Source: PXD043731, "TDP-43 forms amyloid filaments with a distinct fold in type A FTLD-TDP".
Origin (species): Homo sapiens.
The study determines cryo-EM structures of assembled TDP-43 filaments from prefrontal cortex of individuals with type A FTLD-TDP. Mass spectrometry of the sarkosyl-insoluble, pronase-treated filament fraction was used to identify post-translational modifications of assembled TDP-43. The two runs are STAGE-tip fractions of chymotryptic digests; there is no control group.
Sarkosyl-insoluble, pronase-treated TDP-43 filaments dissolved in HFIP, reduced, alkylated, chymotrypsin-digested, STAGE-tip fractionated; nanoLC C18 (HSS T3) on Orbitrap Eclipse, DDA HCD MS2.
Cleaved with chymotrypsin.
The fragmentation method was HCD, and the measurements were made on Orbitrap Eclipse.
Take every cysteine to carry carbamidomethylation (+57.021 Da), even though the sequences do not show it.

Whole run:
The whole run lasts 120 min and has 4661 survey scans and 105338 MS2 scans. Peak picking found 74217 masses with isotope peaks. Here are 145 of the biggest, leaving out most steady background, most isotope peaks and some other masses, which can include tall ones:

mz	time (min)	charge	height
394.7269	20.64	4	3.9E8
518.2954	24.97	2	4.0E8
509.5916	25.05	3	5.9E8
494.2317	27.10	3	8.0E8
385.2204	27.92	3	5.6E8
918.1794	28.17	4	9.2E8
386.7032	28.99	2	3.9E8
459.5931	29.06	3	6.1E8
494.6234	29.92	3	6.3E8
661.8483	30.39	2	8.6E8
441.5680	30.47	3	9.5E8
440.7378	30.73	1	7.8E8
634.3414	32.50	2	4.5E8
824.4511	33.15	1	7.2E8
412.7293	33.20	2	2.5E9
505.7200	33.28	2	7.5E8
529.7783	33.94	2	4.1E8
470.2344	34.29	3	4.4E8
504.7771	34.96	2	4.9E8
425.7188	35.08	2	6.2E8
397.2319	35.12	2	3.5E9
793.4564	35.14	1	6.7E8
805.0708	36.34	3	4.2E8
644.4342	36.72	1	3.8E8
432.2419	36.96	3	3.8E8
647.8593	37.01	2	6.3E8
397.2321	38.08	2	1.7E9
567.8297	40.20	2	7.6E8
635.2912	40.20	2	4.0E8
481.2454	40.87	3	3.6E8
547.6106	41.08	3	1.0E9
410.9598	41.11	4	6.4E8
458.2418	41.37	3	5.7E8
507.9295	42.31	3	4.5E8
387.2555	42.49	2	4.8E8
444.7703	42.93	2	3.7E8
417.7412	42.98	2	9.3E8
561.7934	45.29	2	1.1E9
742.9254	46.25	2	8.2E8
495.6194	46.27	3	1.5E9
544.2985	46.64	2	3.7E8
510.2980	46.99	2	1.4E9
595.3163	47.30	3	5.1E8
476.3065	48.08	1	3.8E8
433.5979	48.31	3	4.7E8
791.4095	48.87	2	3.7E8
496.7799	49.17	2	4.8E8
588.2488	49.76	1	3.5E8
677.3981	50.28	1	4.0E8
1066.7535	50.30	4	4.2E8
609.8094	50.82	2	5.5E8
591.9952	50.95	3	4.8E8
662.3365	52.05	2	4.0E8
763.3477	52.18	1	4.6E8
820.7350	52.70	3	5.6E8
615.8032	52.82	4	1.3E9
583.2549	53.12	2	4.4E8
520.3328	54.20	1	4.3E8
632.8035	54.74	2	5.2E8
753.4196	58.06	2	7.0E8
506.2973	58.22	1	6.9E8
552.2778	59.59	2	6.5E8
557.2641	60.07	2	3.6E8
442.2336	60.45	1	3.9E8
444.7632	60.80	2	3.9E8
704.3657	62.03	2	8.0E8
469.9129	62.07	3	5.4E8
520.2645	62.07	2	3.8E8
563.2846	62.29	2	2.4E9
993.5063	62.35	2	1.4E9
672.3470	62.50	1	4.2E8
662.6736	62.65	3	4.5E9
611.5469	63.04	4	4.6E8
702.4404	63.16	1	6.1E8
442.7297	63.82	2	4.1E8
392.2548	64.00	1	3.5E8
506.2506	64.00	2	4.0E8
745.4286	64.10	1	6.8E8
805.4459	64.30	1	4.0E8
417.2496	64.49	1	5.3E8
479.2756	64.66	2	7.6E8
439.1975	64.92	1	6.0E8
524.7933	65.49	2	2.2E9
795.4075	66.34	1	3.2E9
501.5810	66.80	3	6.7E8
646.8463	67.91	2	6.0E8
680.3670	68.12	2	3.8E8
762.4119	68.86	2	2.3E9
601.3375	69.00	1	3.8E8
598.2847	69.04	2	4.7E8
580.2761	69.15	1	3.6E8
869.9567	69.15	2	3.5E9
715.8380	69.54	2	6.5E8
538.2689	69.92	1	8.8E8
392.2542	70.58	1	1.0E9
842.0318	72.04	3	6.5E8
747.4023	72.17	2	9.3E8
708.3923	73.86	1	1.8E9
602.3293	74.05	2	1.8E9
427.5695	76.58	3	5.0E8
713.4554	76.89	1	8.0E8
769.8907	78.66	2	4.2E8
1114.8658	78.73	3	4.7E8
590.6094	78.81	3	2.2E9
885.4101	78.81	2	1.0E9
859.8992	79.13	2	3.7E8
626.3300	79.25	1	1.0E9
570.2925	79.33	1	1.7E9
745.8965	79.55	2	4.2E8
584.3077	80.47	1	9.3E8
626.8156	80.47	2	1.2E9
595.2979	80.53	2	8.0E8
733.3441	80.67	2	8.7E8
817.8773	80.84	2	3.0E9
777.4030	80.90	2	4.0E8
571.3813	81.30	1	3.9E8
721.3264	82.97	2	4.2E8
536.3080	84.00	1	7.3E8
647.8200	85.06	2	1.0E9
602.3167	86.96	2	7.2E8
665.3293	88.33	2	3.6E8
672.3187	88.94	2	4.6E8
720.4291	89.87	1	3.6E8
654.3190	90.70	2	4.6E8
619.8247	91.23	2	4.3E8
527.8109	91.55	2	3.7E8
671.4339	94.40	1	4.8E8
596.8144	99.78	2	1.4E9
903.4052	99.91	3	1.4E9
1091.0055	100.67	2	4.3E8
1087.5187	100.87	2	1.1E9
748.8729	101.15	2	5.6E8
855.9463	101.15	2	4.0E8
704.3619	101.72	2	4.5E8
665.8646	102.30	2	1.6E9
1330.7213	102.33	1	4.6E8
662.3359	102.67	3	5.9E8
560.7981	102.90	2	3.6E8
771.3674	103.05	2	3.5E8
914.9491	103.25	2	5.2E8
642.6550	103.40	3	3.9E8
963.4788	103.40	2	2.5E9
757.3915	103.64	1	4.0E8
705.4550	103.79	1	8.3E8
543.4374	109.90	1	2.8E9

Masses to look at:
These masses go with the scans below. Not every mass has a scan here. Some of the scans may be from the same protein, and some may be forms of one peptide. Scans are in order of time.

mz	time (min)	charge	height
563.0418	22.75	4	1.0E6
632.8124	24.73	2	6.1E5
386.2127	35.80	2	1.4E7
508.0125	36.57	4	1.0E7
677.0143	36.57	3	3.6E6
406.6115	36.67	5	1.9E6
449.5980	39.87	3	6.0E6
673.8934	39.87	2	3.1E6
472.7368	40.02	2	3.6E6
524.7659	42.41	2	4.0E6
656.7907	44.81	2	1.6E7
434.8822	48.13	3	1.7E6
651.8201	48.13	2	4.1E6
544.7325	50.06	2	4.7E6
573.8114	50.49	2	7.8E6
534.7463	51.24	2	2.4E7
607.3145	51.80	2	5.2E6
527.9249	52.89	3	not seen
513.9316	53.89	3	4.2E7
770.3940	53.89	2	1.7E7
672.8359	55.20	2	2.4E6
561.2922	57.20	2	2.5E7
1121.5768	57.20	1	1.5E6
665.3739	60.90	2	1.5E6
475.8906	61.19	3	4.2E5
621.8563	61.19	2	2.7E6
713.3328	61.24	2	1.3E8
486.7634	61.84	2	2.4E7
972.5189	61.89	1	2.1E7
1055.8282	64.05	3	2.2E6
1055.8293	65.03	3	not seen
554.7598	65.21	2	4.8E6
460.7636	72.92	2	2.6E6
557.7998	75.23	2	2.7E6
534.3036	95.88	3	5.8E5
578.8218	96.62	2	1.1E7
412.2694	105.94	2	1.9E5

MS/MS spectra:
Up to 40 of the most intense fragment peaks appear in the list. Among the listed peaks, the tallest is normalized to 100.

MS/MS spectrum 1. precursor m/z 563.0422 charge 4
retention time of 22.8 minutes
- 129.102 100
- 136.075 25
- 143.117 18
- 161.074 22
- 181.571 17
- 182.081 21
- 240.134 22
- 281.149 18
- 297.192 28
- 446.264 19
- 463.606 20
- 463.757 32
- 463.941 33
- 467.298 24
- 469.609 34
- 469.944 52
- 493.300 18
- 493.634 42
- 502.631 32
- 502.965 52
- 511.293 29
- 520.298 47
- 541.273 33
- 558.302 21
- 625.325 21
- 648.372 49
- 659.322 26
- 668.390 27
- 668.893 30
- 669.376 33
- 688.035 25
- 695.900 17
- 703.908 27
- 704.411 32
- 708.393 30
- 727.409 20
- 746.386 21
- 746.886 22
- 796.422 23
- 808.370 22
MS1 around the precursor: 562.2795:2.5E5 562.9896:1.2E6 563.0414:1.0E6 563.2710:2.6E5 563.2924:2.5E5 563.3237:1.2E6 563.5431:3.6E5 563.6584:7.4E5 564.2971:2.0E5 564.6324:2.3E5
Top candidate: GMNDKIVIEKQGKGTADETSK [60%] / none of these [40%]
Protein: AP-2 complex subunit mu (AP2M1, Q96CW1), if the peptide is right
Peak labels:
m/z 129.102: y1-H2O
m/z 161.074: a2
m/z 625.325: y12++
m/z 659.322: b6
m/z 746.386: y14++
m/z 746.886: y14++ isotope
m/z 808.370: y8

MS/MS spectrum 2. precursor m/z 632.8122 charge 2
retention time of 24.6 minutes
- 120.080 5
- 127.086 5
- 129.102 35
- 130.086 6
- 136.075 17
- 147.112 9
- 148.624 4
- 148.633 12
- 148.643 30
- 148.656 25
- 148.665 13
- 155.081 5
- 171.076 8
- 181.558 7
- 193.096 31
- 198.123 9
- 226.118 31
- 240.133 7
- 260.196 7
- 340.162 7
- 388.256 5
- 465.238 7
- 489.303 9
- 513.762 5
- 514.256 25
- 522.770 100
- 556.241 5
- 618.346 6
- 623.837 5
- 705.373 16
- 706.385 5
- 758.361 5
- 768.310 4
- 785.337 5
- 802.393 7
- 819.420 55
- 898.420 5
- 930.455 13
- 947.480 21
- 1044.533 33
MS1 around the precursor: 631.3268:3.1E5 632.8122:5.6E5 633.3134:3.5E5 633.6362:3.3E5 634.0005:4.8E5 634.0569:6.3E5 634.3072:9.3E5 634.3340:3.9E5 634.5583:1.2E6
Top candidate: GYPQNSETGALK [99%]
Protein: AP-2 complex subunit mu (AP2M1, Q96CW1)
Peak labels:
m/z 129.102: y1-H2O
m/z 130.086: y1-NH3
m/z 136.075: Y immonium
m/z 147.112: y1
m/z 193.096: a2
m/z 198.123: int. PQ-CO
m/z 226.118: int. PQ
m/z 260.196: y2
m/z 340.162: int. PQN
m/z 388.256: y4
m/z 465.238: y9-H2O++
m/z 489.303: y5
m/z 513.762: y10-H2O++
m/z 514.256: y10-NH3++
m/z 522.770: y10++
m/z 618.346: y6
m/z 705.373: y7
m/z 802.393: y8-NH3
m/z 819.420: y8
m/z 930.455: y9-NH3
m/z 947.480: y9
m/z 1044.533: y10

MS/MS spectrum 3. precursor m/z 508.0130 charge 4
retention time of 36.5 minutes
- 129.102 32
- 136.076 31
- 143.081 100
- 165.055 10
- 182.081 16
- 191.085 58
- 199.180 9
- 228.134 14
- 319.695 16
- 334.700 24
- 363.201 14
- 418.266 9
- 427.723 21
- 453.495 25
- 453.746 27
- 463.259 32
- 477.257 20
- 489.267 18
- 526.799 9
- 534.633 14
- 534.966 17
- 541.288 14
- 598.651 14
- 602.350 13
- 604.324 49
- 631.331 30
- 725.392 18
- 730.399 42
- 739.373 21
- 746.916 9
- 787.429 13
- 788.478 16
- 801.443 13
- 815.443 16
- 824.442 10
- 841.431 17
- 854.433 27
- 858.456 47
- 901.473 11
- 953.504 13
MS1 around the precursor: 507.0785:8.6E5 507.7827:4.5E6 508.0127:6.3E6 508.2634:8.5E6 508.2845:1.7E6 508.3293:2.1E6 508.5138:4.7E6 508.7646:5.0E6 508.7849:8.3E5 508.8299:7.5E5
Top candidate: SMPIRKDDEVQVVRGHY [90%]
Protein: Ribosomal protein uL24-like (RPL26L1, Q9UNX3) (or a close relative)
Peak labels:
m/z 136.076: Y immonium
m/z 182.081: y1
m/z 191.085: a2
m/z 453.495: y15++++
m/z 453.746: y15++++ isotope
m/z 604.324: y15+++
m/z 631.331: y5
m/z 725.392: int. PIRKDD
m/z 730.399: y6
m/z 841.431: y7-NH3
m/z 858.456: y7

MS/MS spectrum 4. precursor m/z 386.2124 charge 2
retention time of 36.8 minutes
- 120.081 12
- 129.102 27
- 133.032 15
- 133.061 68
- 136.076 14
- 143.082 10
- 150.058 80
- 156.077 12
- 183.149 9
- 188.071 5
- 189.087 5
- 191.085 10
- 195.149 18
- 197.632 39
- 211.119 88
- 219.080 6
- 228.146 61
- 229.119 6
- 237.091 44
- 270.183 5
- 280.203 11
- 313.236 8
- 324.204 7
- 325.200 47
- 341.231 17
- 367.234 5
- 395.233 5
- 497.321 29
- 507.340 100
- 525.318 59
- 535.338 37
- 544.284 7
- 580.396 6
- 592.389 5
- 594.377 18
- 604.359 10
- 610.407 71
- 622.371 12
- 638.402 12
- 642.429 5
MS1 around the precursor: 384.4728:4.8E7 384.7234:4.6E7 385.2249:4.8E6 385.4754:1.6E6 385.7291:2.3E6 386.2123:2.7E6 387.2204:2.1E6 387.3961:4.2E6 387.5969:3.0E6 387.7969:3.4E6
Top candidate: ARPPISM [95%]
Protein: AP-2 complex subunit mu (AP2M1, Q96CW1)
Peak labels:
m/z 150.058: y1
m/z 211.119: b2-NH3
m/z 219.080: y2-H2O
m/z 228.146: b2
m/z 237.091: y2
m/z 325.200: b3
m/z 395.233: int. PPIS
m/z 507.340: a5
m/z 535.338: b5
m/z 544.284: y5
m/z 594.377: a6
m/z 604.359: b6-H2O
m/z 622.371: b6

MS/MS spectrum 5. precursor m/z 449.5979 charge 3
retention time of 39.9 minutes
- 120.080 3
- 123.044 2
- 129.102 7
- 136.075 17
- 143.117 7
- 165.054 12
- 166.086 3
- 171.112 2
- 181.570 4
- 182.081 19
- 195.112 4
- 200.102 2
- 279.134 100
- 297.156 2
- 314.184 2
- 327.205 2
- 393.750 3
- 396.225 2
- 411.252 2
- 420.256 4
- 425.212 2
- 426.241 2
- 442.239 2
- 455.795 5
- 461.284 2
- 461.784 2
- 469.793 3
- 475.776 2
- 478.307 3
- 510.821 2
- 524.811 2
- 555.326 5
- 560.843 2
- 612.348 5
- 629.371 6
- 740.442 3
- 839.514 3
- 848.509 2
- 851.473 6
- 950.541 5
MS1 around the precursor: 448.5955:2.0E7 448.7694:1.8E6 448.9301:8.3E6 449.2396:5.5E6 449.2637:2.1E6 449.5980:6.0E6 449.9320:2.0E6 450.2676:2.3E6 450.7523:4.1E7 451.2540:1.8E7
Top candidate: KGQQIGKVVQVY [99%]
Protein: Ribosomal protein uL24-like (RPL26L1, Q9UNX3) (or a close relative)
Peak labels:
m/z 136.075: Y immonium
m/z 182.081: y1
m/z 297.156: b3-NH3
m/z 314.184: b3
m/z 327.205: int. VVQ
m/z 411.252: b8-H2O++
m/z 420.256: b8++
m/z 425.212: b4-NH3
m/z 442.239: b4
m/z 461.284: b9-NH3++
m/z 461.784: b9-NH3++ isotope
m/z 469.793: b9++
m/z 524.811: b10-H2O++
m/z 555.326: b5
m/z 612.348: b6
m/z 740.442: b7
m/z 839.514: b8

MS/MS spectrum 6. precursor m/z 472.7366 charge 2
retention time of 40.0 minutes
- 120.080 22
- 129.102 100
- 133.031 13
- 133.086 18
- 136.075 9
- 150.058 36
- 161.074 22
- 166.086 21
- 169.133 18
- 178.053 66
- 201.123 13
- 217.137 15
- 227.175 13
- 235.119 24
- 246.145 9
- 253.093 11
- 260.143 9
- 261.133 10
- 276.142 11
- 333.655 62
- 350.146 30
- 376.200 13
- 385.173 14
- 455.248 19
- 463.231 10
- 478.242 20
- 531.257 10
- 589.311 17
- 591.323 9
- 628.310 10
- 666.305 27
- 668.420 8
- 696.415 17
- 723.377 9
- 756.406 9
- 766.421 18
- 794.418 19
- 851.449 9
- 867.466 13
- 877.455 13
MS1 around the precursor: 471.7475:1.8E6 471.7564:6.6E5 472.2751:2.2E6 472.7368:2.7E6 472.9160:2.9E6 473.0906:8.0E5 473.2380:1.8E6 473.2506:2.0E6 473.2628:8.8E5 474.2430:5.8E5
Top candidate: GMKPHDIF [99%]
Protein: Calponin-3 (CNN3, Q15417)
Peak labels:
m/z 120.080: F immonium
m/z 161.074: a2
m/z 166.086: y1
m/z 276.142: b5++
m/z 333.655: b6++
m/z 350.146: int. PHD
m/z 463.231: int. PHDI
m/z 478.242: int. KPHD
m/z 531.257: y4
m/z 628.310: y5
m/z 666.305: b6
m/z 756.406: y6

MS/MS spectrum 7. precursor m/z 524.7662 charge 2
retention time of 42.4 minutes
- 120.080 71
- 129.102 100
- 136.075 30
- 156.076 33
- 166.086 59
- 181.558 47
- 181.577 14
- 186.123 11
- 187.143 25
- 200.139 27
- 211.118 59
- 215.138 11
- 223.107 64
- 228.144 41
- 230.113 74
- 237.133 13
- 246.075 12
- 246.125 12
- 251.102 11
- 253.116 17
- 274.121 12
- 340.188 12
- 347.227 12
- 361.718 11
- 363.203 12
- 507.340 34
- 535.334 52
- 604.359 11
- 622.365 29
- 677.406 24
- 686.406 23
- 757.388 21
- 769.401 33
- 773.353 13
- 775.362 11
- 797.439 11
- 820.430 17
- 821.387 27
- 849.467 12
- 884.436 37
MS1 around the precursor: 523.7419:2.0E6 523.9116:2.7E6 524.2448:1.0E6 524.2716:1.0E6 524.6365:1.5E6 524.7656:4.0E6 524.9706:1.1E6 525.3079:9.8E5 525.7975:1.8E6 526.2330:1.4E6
Against scan 4, this peptide measures about 277.11 Da heavier. Recurring here: that scan's b2, b5 and b6. Shifted by that mass: scan 4's y5 to 821.387 (y7 here).
Top candidate: ARPPISM[Oxidation]NF [99%]
Protein: AP-2 complex subunit mu (AP2M1, Q96CW1)
Peak labels:
m/z 120.080: F immonium
m/z 166.086: y1
m/z 211.118: b2-NH3
m/z 228.144: b2
m/z 507.340: a5
m/z 535.334: b5
m/z 604.359: b6-H2O
m/z 622.365: b6
m/z 757.388: y7-CH4SO
m/z 769.401: b7
m/z 821.387: y7

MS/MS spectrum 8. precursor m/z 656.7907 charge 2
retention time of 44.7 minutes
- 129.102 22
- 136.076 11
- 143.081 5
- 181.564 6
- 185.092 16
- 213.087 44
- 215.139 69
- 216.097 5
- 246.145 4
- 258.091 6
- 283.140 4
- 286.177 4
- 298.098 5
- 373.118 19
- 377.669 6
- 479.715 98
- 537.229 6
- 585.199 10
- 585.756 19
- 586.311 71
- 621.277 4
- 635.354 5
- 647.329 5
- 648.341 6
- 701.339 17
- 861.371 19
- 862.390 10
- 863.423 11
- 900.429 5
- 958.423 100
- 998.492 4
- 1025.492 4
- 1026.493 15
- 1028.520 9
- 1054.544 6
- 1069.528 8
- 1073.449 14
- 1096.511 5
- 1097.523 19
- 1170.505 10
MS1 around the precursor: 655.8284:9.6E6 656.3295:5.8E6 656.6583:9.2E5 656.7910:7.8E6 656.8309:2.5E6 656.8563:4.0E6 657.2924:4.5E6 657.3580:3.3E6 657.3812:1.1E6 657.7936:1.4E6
Top candidate: AAPDPCDPQRW [99%]
Protein: PRA1 family protein 2 (PRAF2, O60831)
Peak labels:
m/z 143.081: b2
m/z 185.092: int. PD-CO
m/z 213.087: int. PD
m/z 258.091: int. PC
m/z 373.118: int. DPC
m/z 479.715: y7++
m/z 537.229: y8++
m/z 585.199: int. PDPCD
m/z 585.756: y9++
m/z 586.311: y4
m/z 621.277: y10++
m/z 701.339: y5
m/z 861.371: y6
m/z 958.423: y7
m/z 1073.449: y8
m/z 1170.505: y9

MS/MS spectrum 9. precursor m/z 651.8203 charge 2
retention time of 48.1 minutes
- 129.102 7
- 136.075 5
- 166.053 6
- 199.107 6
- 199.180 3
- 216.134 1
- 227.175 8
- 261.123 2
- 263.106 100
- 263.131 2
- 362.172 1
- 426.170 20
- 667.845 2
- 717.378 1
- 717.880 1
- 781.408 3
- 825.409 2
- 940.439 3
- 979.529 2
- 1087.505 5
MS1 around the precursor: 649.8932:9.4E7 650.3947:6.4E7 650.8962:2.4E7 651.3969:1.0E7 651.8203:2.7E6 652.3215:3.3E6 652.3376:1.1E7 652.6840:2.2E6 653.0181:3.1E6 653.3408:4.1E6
Top candidate: SKFDSERSISF [90%]
Protein: AP-2 complex subunit mu (AP2M1, Q96CW1)
Peak labels:
m/z 199.107: b2-NH3
m/z 216.134: b2
m/z 825.409: y7
m/z 940.439: y8
m/z 1087.505: y9

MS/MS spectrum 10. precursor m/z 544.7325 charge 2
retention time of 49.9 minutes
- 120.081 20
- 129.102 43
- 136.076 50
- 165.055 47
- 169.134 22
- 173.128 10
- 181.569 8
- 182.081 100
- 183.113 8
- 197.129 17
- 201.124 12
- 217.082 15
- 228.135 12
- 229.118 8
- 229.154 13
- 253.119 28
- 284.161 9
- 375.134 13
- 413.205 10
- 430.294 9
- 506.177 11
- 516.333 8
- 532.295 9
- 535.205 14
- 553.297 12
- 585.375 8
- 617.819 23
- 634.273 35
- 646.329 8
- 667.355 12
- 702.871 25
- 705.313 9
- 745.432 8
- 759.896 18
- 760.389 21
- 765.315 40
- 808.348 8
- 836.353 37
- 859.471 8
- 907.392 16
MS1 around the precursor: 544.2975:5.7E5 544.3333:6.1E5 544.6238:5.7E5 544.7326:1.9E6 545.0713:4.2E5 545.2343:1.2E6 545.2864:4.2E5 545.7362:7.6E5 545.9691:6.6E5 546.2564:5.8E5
Top candidate: KMCDVMAAY [99%]
Protein: AP-2 complex subunit mu (AP2M1, Q96CW1)
Peak labels:
m/z 136.076: Y immonium
m/z 182.081: y1
m/z 253.119: y2
m/z 375.134: int. CDV
m/z 506.177: int. MCDV
m/z 535.205: b4
m/z 634.273: b5
m/z 765.315: b6
m/z 836.353: b7
m/z 907.392: b8

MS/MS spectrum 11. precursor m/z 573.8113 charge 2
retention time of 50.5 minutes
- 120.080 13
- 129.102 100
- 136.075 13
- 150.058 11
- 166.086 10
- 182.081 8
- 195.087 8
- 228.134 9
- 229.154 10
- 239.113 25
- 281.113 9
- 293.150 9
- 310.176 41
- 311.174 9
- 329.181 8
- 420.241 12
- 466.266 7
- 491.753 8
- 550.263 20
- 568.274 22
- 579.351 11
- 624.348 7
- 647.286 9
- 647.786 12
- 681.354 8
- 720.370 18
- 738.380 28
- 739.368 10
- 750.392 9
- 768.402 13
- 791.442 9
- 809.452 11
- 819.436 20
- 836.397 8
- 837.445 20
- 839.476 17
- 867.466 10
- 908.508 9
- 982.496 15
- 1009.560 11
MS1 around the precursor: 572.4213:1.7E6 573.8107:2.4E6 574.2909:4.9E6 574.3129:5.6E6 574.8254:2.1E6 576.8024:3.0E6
Top candidate: HTTIDIGVKY [99%]
Protein: Calponin-3 (CNN3, Q15417)
Peak labels:
m/z 136.075: Y immonium
m/z 182.081: y1
m/z 239.113: b2
m/z 293.150: y2-NH3
m/z 310.176: y2
m/z 466.266: y4
m/z 550.263: b5-H2O
m/z 568.274: b5
m/z 579.351: y5
m/z 681.354: b6
m/z 720.370: b7-H2O
m/z 738.380: b7
m/z 809.452: a8
m/z 819.436: b8-H2O
m/z 837.445: b8
m/z 908.508: y8
m/z 1009.560: y9

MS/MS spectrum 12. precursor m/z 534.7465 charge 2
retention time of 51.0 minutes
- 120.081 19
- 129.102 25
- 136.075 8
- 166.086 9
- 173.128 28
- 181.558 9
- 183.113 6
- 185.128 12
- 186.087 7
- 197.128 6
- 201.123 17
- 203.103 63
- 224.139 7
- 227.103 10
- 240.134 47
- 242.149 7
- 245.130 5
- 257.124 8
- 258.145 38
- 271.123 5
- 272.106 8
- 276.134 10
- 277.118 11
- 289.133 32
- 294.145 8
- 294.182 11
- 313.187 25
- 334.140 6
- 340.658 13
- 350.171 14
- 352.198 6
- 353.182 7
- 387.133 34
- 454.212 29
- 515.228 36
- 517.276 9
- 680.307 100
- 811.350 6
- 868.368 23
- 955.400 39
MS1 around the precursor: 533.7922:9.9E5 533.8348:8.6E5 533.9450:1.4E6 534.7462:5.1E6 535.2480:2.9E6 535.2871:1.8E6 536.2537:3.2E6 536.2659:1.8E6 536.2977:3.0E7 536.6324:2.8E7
Top candidate: LSGMPECKF [99%]
Protein: AP-2 complex subunit mu (AP2M1, Q96CW1)
Peak labels:
m/z 120.081: F immonium
m/z 166.086: y1
m/z 173.128: a2
m/z 183.113: b2-H2O
m/z 201.123: b2
m/z 227.103: int. PE
m/z 240.134: b3-H2O
m/z 258.145: b3
m/z 289.133: int. CK
m/z 294.182: y2
m/z 340.658: y5++
m/z 387.133: int. PEC
m/z 454.212: y3
m/z 515.228: int. PECK
m/z 680.307: y5
m/z 811.350: y6
m/z 868.368: y7
m/z 955.400: y8

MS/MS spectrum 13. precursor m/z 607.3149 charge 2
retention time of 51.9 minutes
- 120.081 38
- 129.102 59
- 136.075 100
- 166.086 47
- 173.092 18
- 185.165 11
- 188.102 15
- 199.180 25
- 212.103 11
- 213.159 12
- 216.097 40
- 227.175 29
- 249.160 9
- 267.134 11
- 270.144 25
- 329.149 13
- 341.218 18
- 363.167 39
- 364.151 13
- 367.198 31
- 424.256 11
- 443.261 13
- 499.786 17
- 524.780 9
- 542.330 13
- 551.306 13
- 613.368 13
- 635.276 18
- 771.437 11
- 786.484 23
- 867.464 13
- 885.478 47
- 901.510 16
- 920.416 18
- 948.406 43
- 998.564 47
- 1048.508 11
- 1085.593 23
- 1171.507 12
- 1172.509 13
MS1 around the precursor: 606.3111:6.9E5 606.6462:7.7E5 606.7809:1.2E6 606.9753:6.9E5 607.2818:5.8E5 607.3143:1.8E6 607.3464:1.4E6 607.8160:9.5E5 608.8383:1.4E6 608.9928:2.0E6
Top candidate: KSQVVAGTNYF [99%]
Protein: Cystatin-B (CSTB, P04080)
Peak labels:
m/z 120.081: F immonium
m/z 136.075: Y immonium
m/z 166.086: y1
m/z 329.149: y2
m/z 443.261: b4
m/z 524.780: b10++
m/z 542.330: b5
m/z 613.368: b6
m/z 771.437: b8
m/z 867.464: b9-H2O
m/z 885.478: b9

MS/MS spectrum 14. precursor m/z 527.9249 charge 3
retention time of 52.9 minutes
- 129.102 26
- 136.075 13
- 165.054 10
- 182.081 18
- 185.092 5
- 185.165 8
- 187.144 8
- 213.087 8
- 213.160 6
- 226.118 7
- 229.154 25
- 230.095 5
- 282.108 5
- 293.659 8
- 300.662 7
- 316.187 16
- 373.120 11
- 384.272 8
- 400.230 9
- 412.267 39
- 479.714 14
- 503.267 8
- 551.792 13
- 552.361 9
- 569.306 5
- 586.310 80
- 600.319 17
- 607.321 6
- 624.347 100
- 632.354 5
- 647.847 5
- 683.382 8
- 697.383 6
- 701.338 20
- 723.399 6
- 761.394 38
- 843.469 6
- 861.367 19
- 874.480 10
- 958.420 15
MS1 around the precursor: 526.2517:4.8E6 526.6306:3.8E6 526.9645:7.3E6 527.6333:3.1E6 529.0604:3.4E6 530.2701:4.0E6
Against scan 8, the neutral mass is about 269.19 Da heavier. The peaks in common include scan 8's y4, y5, y6, y7 and y7++. Shifted by that mass: scan 8's b2 to 412.267 (b4 here).
Top candidate: RLAAPDPCDPQRW [90%]
Protein: PRA1 family protein 2 (PRAF2, O60831)
Peak labels:
m/z 185.092: int. PD-CO
m/z 213.087: int. PD
m/z 226.118: int. PQ
m/z 293.659: y4++
m/z 373.120: int. DPC
m/z 384.272: a4
m/z 412.267: b4
m/z 479.714: y7++
m/z 586.310: y4
m/z 607.321: b6-NH3
m/z 624.347: b6
m/z 701.338: y5
m/z 861.367: y6
m/z 958.420: y7

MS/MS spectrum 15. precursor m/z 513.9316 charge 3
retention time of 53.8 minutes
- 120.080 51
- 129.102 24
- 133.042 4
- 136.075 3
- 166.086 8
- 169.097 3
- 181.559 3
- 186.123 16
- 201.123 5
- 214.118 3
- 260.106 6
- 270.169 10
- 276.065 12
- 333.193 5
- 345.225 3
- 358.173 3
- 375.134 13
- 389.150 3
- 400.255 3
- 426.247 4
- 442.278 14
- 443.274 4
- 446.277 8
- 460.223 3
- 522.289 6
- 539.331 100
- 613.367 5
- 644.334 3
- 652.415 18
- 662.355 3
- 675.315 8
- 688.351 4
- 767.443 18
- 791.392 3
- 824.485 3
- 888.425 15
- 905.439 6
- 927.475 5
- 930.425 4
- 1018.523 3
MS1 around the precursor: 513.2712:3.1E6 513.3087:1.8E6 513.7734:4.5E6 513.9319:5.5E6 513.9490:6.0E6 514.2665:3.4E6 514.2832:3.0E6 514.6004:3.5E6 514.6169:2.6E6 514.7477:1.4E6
Top candidate: FGKISEENIKNNF [99%]
Protein: AP-2 complex subunit mu (AP2M1, Q96CW1)
Peak labels:
m/z 120.080: F immonium
m/z 166.086: y1
m/z 333.193: b3
m/z 446.277: b4
m/z 662.355: b6
m/z 688.351: y12-NH3++
m/z 791.392: b7
m/z 905.439: b8
m/z 1018.523: b9

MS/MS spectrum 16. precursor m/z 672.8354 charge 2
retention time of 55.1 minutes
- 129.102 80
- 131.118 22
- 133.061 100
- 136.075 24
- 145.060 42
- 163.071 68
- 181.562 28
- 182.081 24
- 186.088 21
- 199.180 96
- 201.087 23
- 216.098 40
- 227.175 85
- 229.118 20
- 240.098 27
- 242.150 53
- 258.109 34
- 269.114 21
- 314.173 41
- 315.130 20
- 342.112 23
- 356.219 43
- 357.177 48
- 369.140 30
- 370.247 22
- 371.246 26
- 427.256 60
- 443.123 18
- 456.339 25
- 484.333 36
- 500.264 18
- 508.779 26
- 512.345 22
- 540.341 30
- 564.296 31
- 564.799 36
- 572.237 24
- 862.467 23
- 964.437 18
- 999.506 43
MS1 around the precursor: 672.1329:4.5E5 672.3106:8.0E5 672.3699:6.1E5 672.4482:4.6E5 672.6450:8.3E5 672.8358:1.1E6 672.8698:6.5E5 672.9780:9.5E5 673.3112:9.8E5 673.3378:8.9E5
Top candidate: LLEALGQEQEAGS [90%]
Protein: PRA1 family protein 2 (PRAF2, O60831)
Peak labels:
m/z 145.060: y2-H2O
m/z 163.071: y2
m/z 199.180: a2
m/z 216.098: y3-H2O
m/z 227.175: b2
m/z 240.098: int. EAG-H2O
m/z 242.150: int. ALG
m/z 258.109: int. EAG
m/z 314.173: int. LEA
m/z 315.130: int. GQE
m/z 356.219: b3
m/z 427.256: b4
m/z 512.345: a5
m/z 540.341: b5

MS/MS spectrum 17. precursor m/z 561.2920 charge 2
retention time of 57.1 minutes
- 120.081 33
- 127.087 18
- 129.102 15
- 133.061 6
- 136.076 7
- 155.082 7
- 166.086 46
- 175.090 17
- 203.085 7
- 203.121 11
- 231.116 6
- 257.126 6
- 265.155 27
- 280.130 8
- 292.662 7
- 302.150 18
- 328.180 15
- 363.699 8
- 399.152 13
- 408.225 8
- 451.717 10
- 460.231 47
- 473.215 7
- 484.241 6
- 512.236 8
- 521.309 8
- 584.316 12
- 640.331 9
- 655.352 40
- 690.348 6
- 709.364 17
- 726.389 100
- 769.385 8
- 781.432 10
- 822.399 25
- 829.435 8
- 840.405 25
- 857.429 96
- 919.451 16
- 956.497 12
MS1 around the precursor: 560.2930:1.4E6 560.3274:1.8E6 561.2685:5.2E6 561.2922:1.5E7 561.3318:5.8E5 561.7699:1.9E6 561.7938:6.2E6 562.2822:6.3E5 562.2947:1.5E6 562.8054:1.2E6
Top candidate: KQNVNAAMVF [99%]
Protein: AP-2 complex subunit mu (AP2M1, Q96CW1)
Peak labels:
m/z 120.081: F immonium
m/z 166.086: y1
m/z 175.090: int. AM-CO
m/z 203.085: int. AM
m/z 203.121: int. MV-CO
m/z 231.116: int. MV
m/z 257.126: int. NAA
m/z 265.155: y2
m/z 292.662: b5++
m/z 328.180: b6++
m/z 363.699: b7++
m/z 584.316: b5
m/z 655.352: b6
m/z 709.364: b7-NH3
m/z 726.389: b7
m/z 829.435: a8
m/z 840.405: b8-NH3
m/z 857.429: b8
m/z 956.497: b9

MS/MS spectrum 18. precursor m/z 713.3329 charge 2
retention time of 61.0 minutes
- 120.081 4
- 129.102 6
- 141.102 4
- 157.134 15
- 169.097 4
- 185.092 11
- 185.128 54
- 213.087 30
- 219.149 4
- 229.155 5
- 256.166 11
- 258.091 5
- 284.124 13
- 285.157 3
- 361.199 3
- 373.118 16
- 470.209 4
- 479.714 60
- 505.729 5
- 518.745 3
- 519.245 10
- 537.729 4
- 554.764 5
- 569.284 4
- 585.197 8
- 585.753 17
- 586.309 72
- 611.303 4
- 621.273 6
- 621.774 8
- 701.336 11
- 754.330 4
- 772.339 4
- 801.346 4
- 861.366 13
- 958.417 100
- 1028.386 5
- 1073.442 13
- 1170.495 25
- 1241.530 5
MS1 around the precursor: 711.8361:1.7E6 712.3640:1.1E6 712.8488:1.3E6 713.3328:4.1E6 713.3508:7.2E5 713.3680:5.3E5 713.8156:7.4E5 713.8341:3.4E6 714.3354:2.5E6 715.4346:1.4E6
Compared with scan 8, this peptide measures about 113.08 Da heavier. Recurring here: that scan's y5, y6, y7, y7++, y8, y9, y9++ and y10++. Moved by the same mass: scan 8's b2 to 256.166 (b3 here).
Top candidate: LAAPDPCDPQRW [99%]
Protein: PRA1 family protein 2 (PRAF2, O60831)
Peak labels:
m/z 141.102: int. AP-CO
m/z 157.134: a2
m/z 169.097: int. AP
m/z 185.092: int. PD-CO
m/z 185.128: b2
m/z 213.087: int. PD
m/z 256.166: b3
m/z 258.091: int. PC
m/z 284.124: int. APD
m/z 361.199: y2
m/z 373.118: int. DPC
m/z 479.714: y7++
m/z 569.284: y4-NH3
m/z 585.197: int. PDPCD
m/z 585.753: y9++
m/z 586.309: y4
m/z 621.273: y10++
m/z 621.774: y10++ isotope
m/z 701.336: y5
m/z 754.330: int. PCDPQR
m/z 861.366: y6
m/z 958.417: y7
m/z 1073.442: y8
m/z 1170.495: y9
m/z 1241.530: y10

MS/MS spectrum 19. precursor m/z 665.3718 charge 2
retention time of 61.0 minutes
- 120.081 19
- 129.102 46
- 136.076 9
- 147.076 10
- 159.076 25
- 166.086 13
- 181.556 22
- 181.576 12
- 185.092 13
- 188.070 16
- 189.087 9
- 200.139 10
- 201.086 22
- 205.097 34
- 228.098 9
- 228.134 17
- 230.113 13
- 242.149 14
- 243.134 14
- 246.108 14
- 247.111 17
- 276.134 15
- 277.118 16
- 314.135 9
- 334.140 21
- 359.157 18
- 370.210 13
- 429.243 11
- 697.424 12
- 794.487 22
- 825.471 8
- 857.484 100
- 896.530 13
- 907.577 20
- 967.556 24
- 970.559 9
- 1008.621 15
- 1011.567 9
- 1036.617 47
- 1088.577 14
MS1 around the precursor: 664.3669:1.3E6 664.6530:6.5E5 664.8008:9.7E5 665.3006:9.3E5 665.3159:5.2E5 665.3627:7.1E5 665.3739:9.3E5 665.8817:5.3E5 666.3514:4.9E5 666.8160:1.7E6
Top candidate: AGLVEKVQAAVGTS [90%]
Protein: Apolipoprotein E (APOE, P02649)
Peak labels:
m/z 189.087: y2-H2O
m/z 242.149: b3
m/z 246.108: y3-H2O
m/z 697.424: b7
m/z 825.471: b8
m/z 896.530: b9
m/z 967.556: b10
m/z 1088.577: y11

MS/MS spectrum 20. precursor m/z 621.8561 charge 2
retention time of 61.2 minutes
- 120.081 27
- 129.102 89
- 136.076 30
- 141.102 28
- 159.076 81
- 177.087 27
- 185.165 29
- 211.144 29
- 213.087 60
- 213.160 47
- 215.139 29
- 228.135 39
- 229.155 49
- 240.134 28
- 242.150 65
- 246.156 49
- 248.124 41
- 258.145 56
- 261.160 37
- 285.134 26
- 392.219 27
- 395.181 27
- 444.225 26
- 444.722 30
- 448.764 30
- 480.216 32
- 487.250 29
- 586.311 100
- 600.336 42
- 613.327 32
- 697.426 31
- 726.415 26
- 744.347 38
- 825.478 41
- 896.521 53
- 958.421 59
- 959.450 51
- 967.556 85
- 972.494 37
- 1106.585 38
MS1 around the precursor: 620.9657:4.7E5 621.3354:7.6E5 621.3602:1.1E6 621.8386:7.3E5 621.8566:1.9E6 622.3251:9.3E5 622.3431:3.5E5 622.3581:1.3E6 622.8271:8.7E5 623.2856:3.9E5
Relative to scan 19, the neutral mass is about 87.03 Da lighter. Recurring here: that scan's b3, b7, b8, b9 and b10.
Top candidate: AGLVEKVQAAVGT [99%]
Protein: Apolipoprotein E (APOE, P02649)
Peak labels:
m/z 159.076: y2-H2O
m/z 177.087: y2
m/z 228.135: int. AVG
m/z 242.150: b3
m/z 258.145: y3-H2O
m/z 448.764: b9++
m/z 697.426: b7
m/z 825.478: b8
m/z 896.521: b9
m/z 967.556: b10

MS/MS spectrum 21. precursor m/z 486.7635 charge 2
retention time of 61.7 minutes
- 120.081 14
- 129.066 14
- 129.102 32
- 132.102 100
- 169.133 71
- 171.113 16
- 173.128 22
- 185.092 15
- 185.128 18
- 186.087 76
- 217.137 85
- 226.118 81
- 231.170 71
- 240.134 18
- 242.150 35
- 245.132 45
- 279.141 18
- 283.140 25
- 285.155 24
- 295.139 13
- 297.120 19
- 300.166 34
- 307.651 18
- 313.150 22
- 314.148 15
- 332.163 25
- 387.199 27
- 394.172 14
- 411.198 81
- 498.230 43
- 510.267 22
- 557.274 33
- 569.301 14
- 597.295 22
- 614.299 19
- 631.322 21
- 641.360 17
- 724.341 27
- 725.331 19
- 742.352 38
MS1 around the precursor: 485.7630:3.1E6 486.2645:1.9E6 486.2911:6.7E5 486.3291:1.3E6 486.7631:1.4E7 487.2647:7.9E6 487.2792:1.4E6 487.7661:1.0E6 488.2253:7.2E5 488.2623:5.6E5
Top candidate: LMSPQGQVL [95%]
Protein: AP-2 complex subunit mu (AP2M1, Q96CW1)
Peak labels:
m/z 132.102: y1
m/z 185.092: int. SP
m/z 186.087: int. QG
m/z 217.137: a2
m/z 226.118: int. PQ
m/z 231.170: y2
m/z 245.132: b2
m/z 283.140: int. PQG
m/z 285.155: int. GQV
m/z 295.139: int. SPQ-H2O
m/z 313.150: int. SPQ
m/z 314.148: int. QGQ
m/z 332.163: b3
m/z 411.198: int. PQGQ
m/z 510.267: int. PQGQV
m/z 557.274: b5
m/z 614.299: b6
m/z 641.360: y6
m/z 724.341: b7-H2O
m/z 725.331: b7-NH3
m/z 742.352: b7

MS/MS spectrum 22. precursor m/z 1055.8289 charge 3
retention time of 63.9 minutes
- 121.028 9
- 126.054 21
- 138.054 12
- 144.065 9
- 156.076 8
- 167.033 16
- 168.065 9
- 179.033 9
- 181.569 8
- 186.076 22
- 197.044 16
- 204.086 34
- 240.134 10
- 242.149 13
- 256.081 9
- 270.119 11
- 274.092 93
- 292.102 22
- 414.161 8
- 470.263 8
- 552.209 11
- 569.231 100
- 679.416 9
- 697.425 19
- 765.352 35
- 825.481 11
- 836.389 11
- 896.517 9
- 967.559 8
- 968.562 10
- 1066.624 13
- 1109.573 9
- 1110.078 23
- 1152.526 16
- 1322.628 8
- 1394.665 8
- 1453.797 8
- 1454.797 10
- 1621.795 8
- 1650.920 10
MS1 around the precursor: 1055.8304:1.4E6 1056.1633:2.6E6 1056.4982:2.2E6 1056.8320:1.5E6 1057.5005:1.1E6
Top candidate: AGLVEKVQAAVGTSAAPVPSDNH plus O-linked sugar of composition HexNAc1Hex1NeuAc2 (+947.323 Da), site not determined [90%]
Protein: Apolipoprotein E (APOE, P02649)
Peak labels:
m/z 138.054: HexNAc fragment oxonium
m/z 144.065: HexNAc fragment oxonium
m/z 156.076: y1
m/z 168.065: HexNAc-2H2O oxonium
m/z 186.076: HexNAc-H2O oxonium
m/z 204.086: HexNAc oxonium
m/z 240.134: int. AAP
m/z 242.149: b3
m/z 270.119: y2
m/z 274.092: NeuAc-H2O oxonium
m/z 292.102: NeuAc oxonium
m/z 414.161: int. PSDN
m/z 470.263: b5
m/z 552.209: y5-NH3
m/z 569.231: y5
m/z 679.416: b7-H2O
m/z 697.425: b7
m/z 765.352: y7
m/z 825.481: b8
m/z 836.389: y8
m/z 896.517: b9
m/z 967.559: b10
m/z 968.562: b10 isotope
m/z 1066.624: b11
m/z 1109.573: Y0++
m/z 1110.078: Y0++ isotope
m/z 1152.526: y12
m/z 1322.628: y14
m/z 1453.797: b16
m/z 1454.797: b16 isotope

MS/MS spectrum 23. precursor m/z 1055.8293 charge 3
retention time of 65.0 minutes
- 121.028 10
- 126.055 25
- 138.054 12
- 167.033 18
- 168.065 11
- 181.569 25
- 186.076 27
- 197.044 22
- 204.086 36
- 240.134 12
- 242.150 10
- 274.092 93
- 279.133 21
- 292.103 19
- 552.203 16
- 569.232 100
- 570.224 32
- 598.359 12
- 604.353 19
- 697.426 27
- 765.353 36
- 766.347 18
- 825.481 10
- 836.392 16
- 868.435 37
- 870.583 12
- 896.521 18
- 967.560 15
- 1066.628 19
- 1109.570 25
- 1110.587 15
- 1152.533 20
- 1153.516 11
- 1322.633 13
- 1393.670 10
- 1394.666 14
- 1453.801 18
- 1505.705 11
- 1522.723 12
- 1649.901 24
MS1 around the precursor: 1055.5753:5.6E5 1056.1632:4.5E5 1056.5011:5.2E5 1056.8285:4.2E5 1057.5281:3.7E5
Top candidate: AGLVEKVQAAVGTSAAPVPSDNH with O-linked sugar of composition HexNAc1Hex1NeuAc2 (+947.323 Da) (unlocalised) [90%]
Protein: Apolipoprotein E (APOE, P02649)
Peak labels:
m/z 138.054: HexNAc fragment oxonium
m/z 168.065: HexNAc-2H2O oxonium
m/z 186.076: HexNAc-H2O oxonium
m/z 204.086: HexNAc oxonium
m/z 240.134: int. AAP
m/z 242.150: b3
m/z 274.092: NeuAc-H2O oxonium
m/z 292.103: NeuAc oxonium
m/z 552.203: y5-NH3
m/z 569.232: y5
m/z 598.359: b6
m/z 697.426: b7
m/z 765.353: y7
m/z 825.481: b8
m/z 836.392: y8
m/z 896.521: b9
m/z 967.560: b10
m/z 1066.628: b11
m/z 1109.570: Y0++
m/z 1152.533: y12
m/z 1322.633: y14
m/z 1393.670: y15
m/z 1394.666: y15 isotope
m/z 1453.801: b16

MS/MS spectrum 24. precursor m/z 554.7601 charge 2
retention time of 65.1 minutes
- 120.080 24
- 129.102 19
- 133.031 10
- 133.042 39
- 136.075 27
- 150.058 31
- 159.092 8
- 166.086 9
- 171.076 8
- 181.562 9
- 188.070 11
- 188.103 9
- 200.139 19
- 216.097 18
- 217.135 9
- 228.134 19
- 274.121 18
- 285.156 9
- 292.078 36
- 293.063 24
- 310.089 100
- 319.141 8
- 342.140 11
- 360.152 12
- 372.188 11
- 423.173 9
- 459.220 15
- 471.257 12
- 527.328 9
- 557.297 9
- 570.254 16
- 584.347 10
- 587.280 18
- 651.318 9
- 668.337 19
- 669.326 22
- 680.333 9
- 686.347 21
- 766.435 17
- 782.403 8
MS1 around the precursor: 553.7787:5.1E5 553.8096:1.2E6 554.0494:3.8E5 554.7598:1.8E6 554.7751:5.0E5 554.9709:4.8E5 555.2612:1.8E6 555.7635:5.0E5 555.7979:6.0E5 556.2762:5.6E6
Top candidate: NTSGVQVICM [99%]
Protein: AP-2 complex subunit mu (AP2M1, Q96CW1)
Peak labels:
m/z 133.042: C(cam) immonium
m/z 150.058: y1
m/z 188.103: a2
m/z 200.139: int. VQ-CO
m/z 216.097: b2
m/z 228.134: int. VQ
m/z 274.121: int. IC
m/z 285.156: int. GVQ
m/z 292.078: y2-H2O
m/z 310.089: y2
m/z 342.140: b4-H2O
m/z 360.152: b4
m/z 372.188: int. SGVQ
m/z 423.173: y3
m/z 459.220: b5
m/z 570.254: b6-NH3
m/z 587.280: b6
m/z 668.337: b7-H2O
m/z 669.326: b7-NH3
m/z 686.347: b7
m/z 782.403: b8-NH3

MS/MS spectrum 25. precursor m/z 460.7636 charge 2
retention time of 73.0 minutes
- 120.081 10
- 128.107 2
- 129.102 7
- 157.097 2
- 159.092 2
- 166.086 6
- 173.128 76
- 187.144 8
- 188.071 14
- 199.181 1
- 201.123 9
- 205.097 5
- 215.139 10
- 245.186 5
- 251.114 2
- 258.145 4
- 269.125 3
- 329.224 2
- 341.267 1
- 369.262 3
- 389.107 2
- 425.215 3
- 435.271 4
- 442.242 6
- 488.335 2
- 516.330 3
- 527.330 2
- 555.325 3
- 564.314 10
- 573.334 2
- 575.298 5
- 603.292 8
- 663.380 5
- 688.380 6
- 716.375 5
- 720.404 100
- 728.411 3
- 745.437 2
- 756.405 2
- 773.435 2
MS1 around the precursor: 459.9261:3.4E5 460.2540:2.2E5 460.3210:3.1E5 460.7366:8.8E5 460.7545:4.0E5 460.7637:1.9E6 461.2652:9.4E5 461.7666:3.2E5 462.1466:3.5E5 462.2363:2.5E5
Top candidate: SIGVERIF [99%]
Protein: Histidine--tRNA ligase, cytoplasmic (HARS1, P12081) (or a close relative)
Peak labels:
m/z 120.081: F immonium
m/z 129.102: int. GV-CO
m/z 157.097: int. GV
m/z 166.086: y1
m/z 173.128: a2
m/z 201.123: b2
m/z 258.145: b3
m/z 435.271: y3
m/z 442.242: int. GVER
m/z 564.314: y4
m/z 663.380: y5
m/z 720.404: y6

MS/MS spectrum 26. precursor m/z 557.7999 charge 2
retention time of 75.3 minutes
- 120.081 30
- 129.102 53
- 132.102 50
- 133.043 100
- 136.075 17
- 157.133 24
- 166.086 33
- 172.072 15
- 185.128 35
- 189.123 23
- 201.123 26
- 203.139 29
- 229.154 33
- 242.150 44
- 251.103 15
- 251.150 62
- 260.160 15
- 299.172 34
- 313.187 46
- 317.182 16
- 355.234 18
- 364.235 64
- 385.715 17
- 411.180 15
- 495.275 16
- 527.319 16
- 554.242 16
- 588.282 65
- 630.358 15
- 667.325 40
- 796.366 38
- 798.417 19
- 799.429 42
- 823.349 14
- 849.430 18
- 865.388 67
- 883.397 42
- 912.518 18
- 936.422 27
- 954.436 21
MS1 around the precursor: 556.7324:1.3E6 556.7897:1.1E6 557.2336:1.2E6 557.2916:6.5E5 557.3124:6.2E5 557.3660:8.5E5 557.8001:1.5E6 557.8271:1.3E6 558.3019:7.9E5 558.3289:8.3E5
Top candidate: DMKVNPIQGL [90%]
Protein: Cytochrome c oxidase subunit 4 isoform 1, mitochondrial (COX4I1, P13073)
Peak labels:
m/z 132.102: y1
m/z 189.123: y2
m/z 299.172: y3-H2O
m/z 317.182: y3
m/z 527.319: y5
m/z 588.282: b5
m/z 667.325: b6-H2O
m/z 798.417: b7

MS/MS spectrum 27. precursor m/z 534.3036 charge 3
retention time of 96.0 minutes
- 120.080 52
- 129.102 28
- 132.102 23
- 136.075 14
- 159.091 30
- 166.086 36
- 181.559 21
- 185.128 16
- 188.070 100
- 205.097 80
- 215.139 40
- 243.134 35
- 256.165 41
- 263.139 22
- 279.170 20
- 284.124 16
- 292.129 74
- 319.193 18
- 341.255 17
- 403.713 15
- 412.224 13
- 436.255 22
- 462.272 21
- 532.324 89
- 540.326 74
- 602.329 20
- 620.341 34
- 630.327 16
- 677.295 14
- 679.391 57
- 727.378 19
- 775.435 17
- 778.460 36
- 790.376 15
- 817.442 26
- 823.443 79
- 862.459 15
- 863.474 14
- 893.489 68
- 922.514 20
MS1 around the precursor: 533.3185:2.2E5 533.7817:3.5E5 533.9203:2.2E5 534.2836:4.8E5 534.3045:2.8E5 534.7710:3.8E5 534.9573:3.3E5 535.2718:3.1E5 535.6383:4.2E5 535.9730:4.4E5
Top candidate: VVRGQPADVFPRLF [99%]
Protein: Cryptochrome-2 (CRY2, Q49AN0)
Peak labels:
m/z 120.080: F immonium
m/z 166.086: y1
m/z 279.170: y2
m/z 284.124: int. PAD
m/z 319.193: b6++
m/z 403.713: b8-NH3++
m/z 412.224: b8++
m/z 532.324: y4
m/z 540.326: b5
m/z 679.391: y5
m/z 778.460: y6
m/z 823.443: b8
m/z 893.489: y7
m/z 922.514: b9

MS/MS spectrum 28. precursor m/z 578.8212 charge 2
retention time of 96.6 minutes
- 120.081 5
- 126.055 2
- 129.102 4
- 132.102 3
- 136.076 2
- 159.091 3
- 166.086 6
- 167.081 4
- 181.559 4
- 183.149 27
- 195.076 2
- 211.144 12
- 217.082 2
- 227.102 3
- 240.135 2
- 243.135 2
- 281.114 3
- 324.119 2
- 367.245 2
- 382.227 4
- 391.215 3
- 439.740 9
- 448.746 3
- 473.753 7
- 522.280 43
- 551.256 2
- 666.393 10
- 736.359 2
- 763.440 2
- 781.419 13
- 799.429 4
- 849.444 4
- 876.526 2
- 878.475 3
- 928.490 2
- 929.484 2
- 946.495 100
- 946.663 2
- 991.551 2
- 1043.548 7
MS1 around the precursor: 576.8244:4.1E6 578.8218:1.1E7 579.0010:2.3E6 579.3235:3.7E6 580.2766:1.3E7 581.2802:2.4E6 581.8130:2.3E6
Top candidate: LPPLRALDDF [95%]
Protein: PRA1 family protein 2 (PRAF2, O60831)
Peak labels:
m/z 120.081: F immonium
m/z 166.086: y1
m/z 183.149: a2
m/z 211.144: b2
m/z 281.114: y2
m/z 367.245: int. PLR
m/z 473.753: y8++
m/z 522.280: y9++
m/z 666.393: int. PLRALD
m/z 736.359: y6
m/z 849.444: y7
m/z 876.526: b8
m/z 928.490: y8-H2O
m/z 946.495: y8
m/z 991.551: b9
m/z 1043.548: y9

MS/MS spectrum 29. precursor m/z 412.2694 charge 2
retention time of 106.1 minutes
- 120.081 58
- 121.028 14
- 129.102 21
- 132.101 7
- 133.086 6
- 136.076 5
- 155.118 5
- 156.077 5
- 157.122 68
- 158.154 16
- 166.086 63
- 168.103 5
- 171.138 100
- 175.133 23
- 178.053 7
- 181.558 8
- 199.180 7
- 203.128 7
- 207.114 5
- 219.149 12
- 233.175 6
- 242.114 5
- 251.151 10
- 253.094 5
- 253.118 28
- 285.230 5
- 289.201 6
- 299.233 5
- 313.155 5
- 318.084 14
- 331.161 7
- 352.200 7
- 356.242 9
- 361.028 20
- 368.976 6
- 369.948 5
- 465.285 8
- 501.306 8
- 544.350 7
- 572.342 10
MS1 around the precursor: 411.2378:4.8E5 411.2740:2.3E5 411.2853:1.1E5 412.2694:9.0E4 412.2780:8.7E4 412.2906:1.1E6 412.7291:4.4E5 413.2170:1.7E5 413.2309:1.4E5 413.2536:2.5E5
Top candidate: no peptide assigned

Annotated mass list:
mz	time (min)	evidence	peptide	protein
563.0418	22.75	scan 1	GMNDKIVIEKQGKGTADETSK (uncertain)	AP2M1, if the peptide is right
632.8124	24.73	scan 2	GYPQNSETGALK	AP2M1
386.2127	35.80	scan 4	ARPPISM	AP2M1
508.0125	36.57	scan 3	SMPIRKDDEVQVVRGHY	RPL26L1 (or a close relative)
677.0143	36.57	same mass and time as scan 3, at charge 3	SMPIRKDDEVQVVRGHY	RPL26L1 (or a close relative)
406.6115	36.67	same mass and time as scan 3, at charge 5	SMPIRKDDEVQVVRGHY	RPL26L1 (or a close relative)
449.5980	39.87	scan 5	KGQQIGKVVQVY	RPL26L1 (or a close relative)
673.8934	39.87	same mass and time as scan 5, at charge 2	KGQQIGKVVQVY	RPL26L1 (or a close relative)
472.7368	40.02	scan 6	GMKPHDIF	CNN3
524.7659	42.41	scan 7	ARPPISM[Oxidation]NF	AP2M1
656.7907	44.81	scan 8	AAPDPCDPQRW	PRAF2
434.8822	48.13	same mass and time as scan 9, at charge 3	SKFDSERSISF	AP2M1
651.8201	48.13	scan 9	SKFDSERSISF	AP2M1
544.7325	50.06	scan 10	KMCDVMAAY	AP2M1
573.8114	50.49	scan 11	HTTIDIGVKY	CNN3
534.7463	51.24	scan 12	LSGMPECKF	AP2M1
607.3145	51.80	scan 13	KSQVVAGTNYF	CSTB
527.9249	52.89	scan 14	RLAAPDPCDPQRW	PRAF2
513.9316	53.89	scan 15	FGKISEENIKNNF	AP2M1
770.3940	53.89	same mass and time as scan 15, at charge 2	FGKISEENIKNNF	AP2M1
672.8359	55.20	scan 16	LLEALGQEQEAGS	PRAF2
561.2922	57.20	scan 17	KQNVNAAMVF	AP2M1
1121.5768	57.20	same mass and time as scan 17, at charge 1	KQNVNAAMVF	AP2M1
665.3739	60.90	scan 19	AGLVEKVQAAVGTS	APOE
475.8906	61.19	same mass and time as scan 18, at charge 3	LAAPDPCDPQRW	PRAF2
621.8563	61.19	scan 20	AGLVEKVQAAVGT	APOE
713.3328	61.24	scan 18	LAAPDPCDPQRW	PRAF2
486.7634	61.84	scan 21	LMSPQGQVL	AP2M1
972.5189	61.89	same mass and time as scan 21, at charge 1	LMSPQGQVL	AP2M1
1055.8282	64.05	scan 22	AGLVEKVQAAVGTSAAPVPSDNH, carrying O-linked sugar of composition HexNAc1Hex1NeuAc2 (+947.323 Da) at an undetermined site	APOE
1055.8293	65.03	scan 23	AGLVEKVQAAVGTSAAPVPSDNH plus O-linked sugar of composition HexNAc1Hex1NeuAc2 (+947.323 Da), site not determined	APOE
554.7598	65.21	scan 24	NTSGVQVICM	AP2M1
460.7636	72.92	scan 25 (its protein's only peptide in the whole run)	SIGVERIF	HARS1 (or a close relative) (rests on one peptide)
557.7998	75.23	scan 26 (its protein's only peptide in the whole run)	DMKVNPIQGL	COX4I1 (rests on one peptide)
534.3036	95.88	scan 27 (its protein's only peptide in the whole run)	VVRGQPADVFPRLF	CRY2 (rests on one peptide)
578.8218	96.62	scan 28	LPPLRALDDF	PRAF2
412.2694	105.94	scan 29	unassigned	-

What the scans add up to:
- Scans 2, 4, 7, 9, 10, 12, 15, 17, 21 and 24: 10 peptides of AP-2 complex subunit mu (AP2M1, Q96CW1). These scans cover residues 70-79, 84-105, 119-130, 184-192, 206-214, 255-265, 329-338 and 382-390 of its 435 residues. Scan 1 may belong here too.
- Scans 3 and 5: 2 peptides of Ribosomal protein uL24-like (RPL26L1, Q9UNX3). These scans cover residues 46-74 of its 145 residues. Each could also come from a close relative.
- Scans 6 and 11: 2 peptides of Calponin-3 (CNN3, Q15417). These scans cover residues 97-104 and 135-144 of its 329 residues.
- Scans 8, 14, 16, 18 and 28: 5 peptides of PRA1 family protein 2 (PRAF2, O60831). These scans cover residues 6-15, 21-33 and 166-178 of its 178 residues.
- Scans 19, 20, 22 and 23: 3 peptides of Apolipoprotein E (APOE, P02649). These scans cover residues 295-317 of its 317 residues.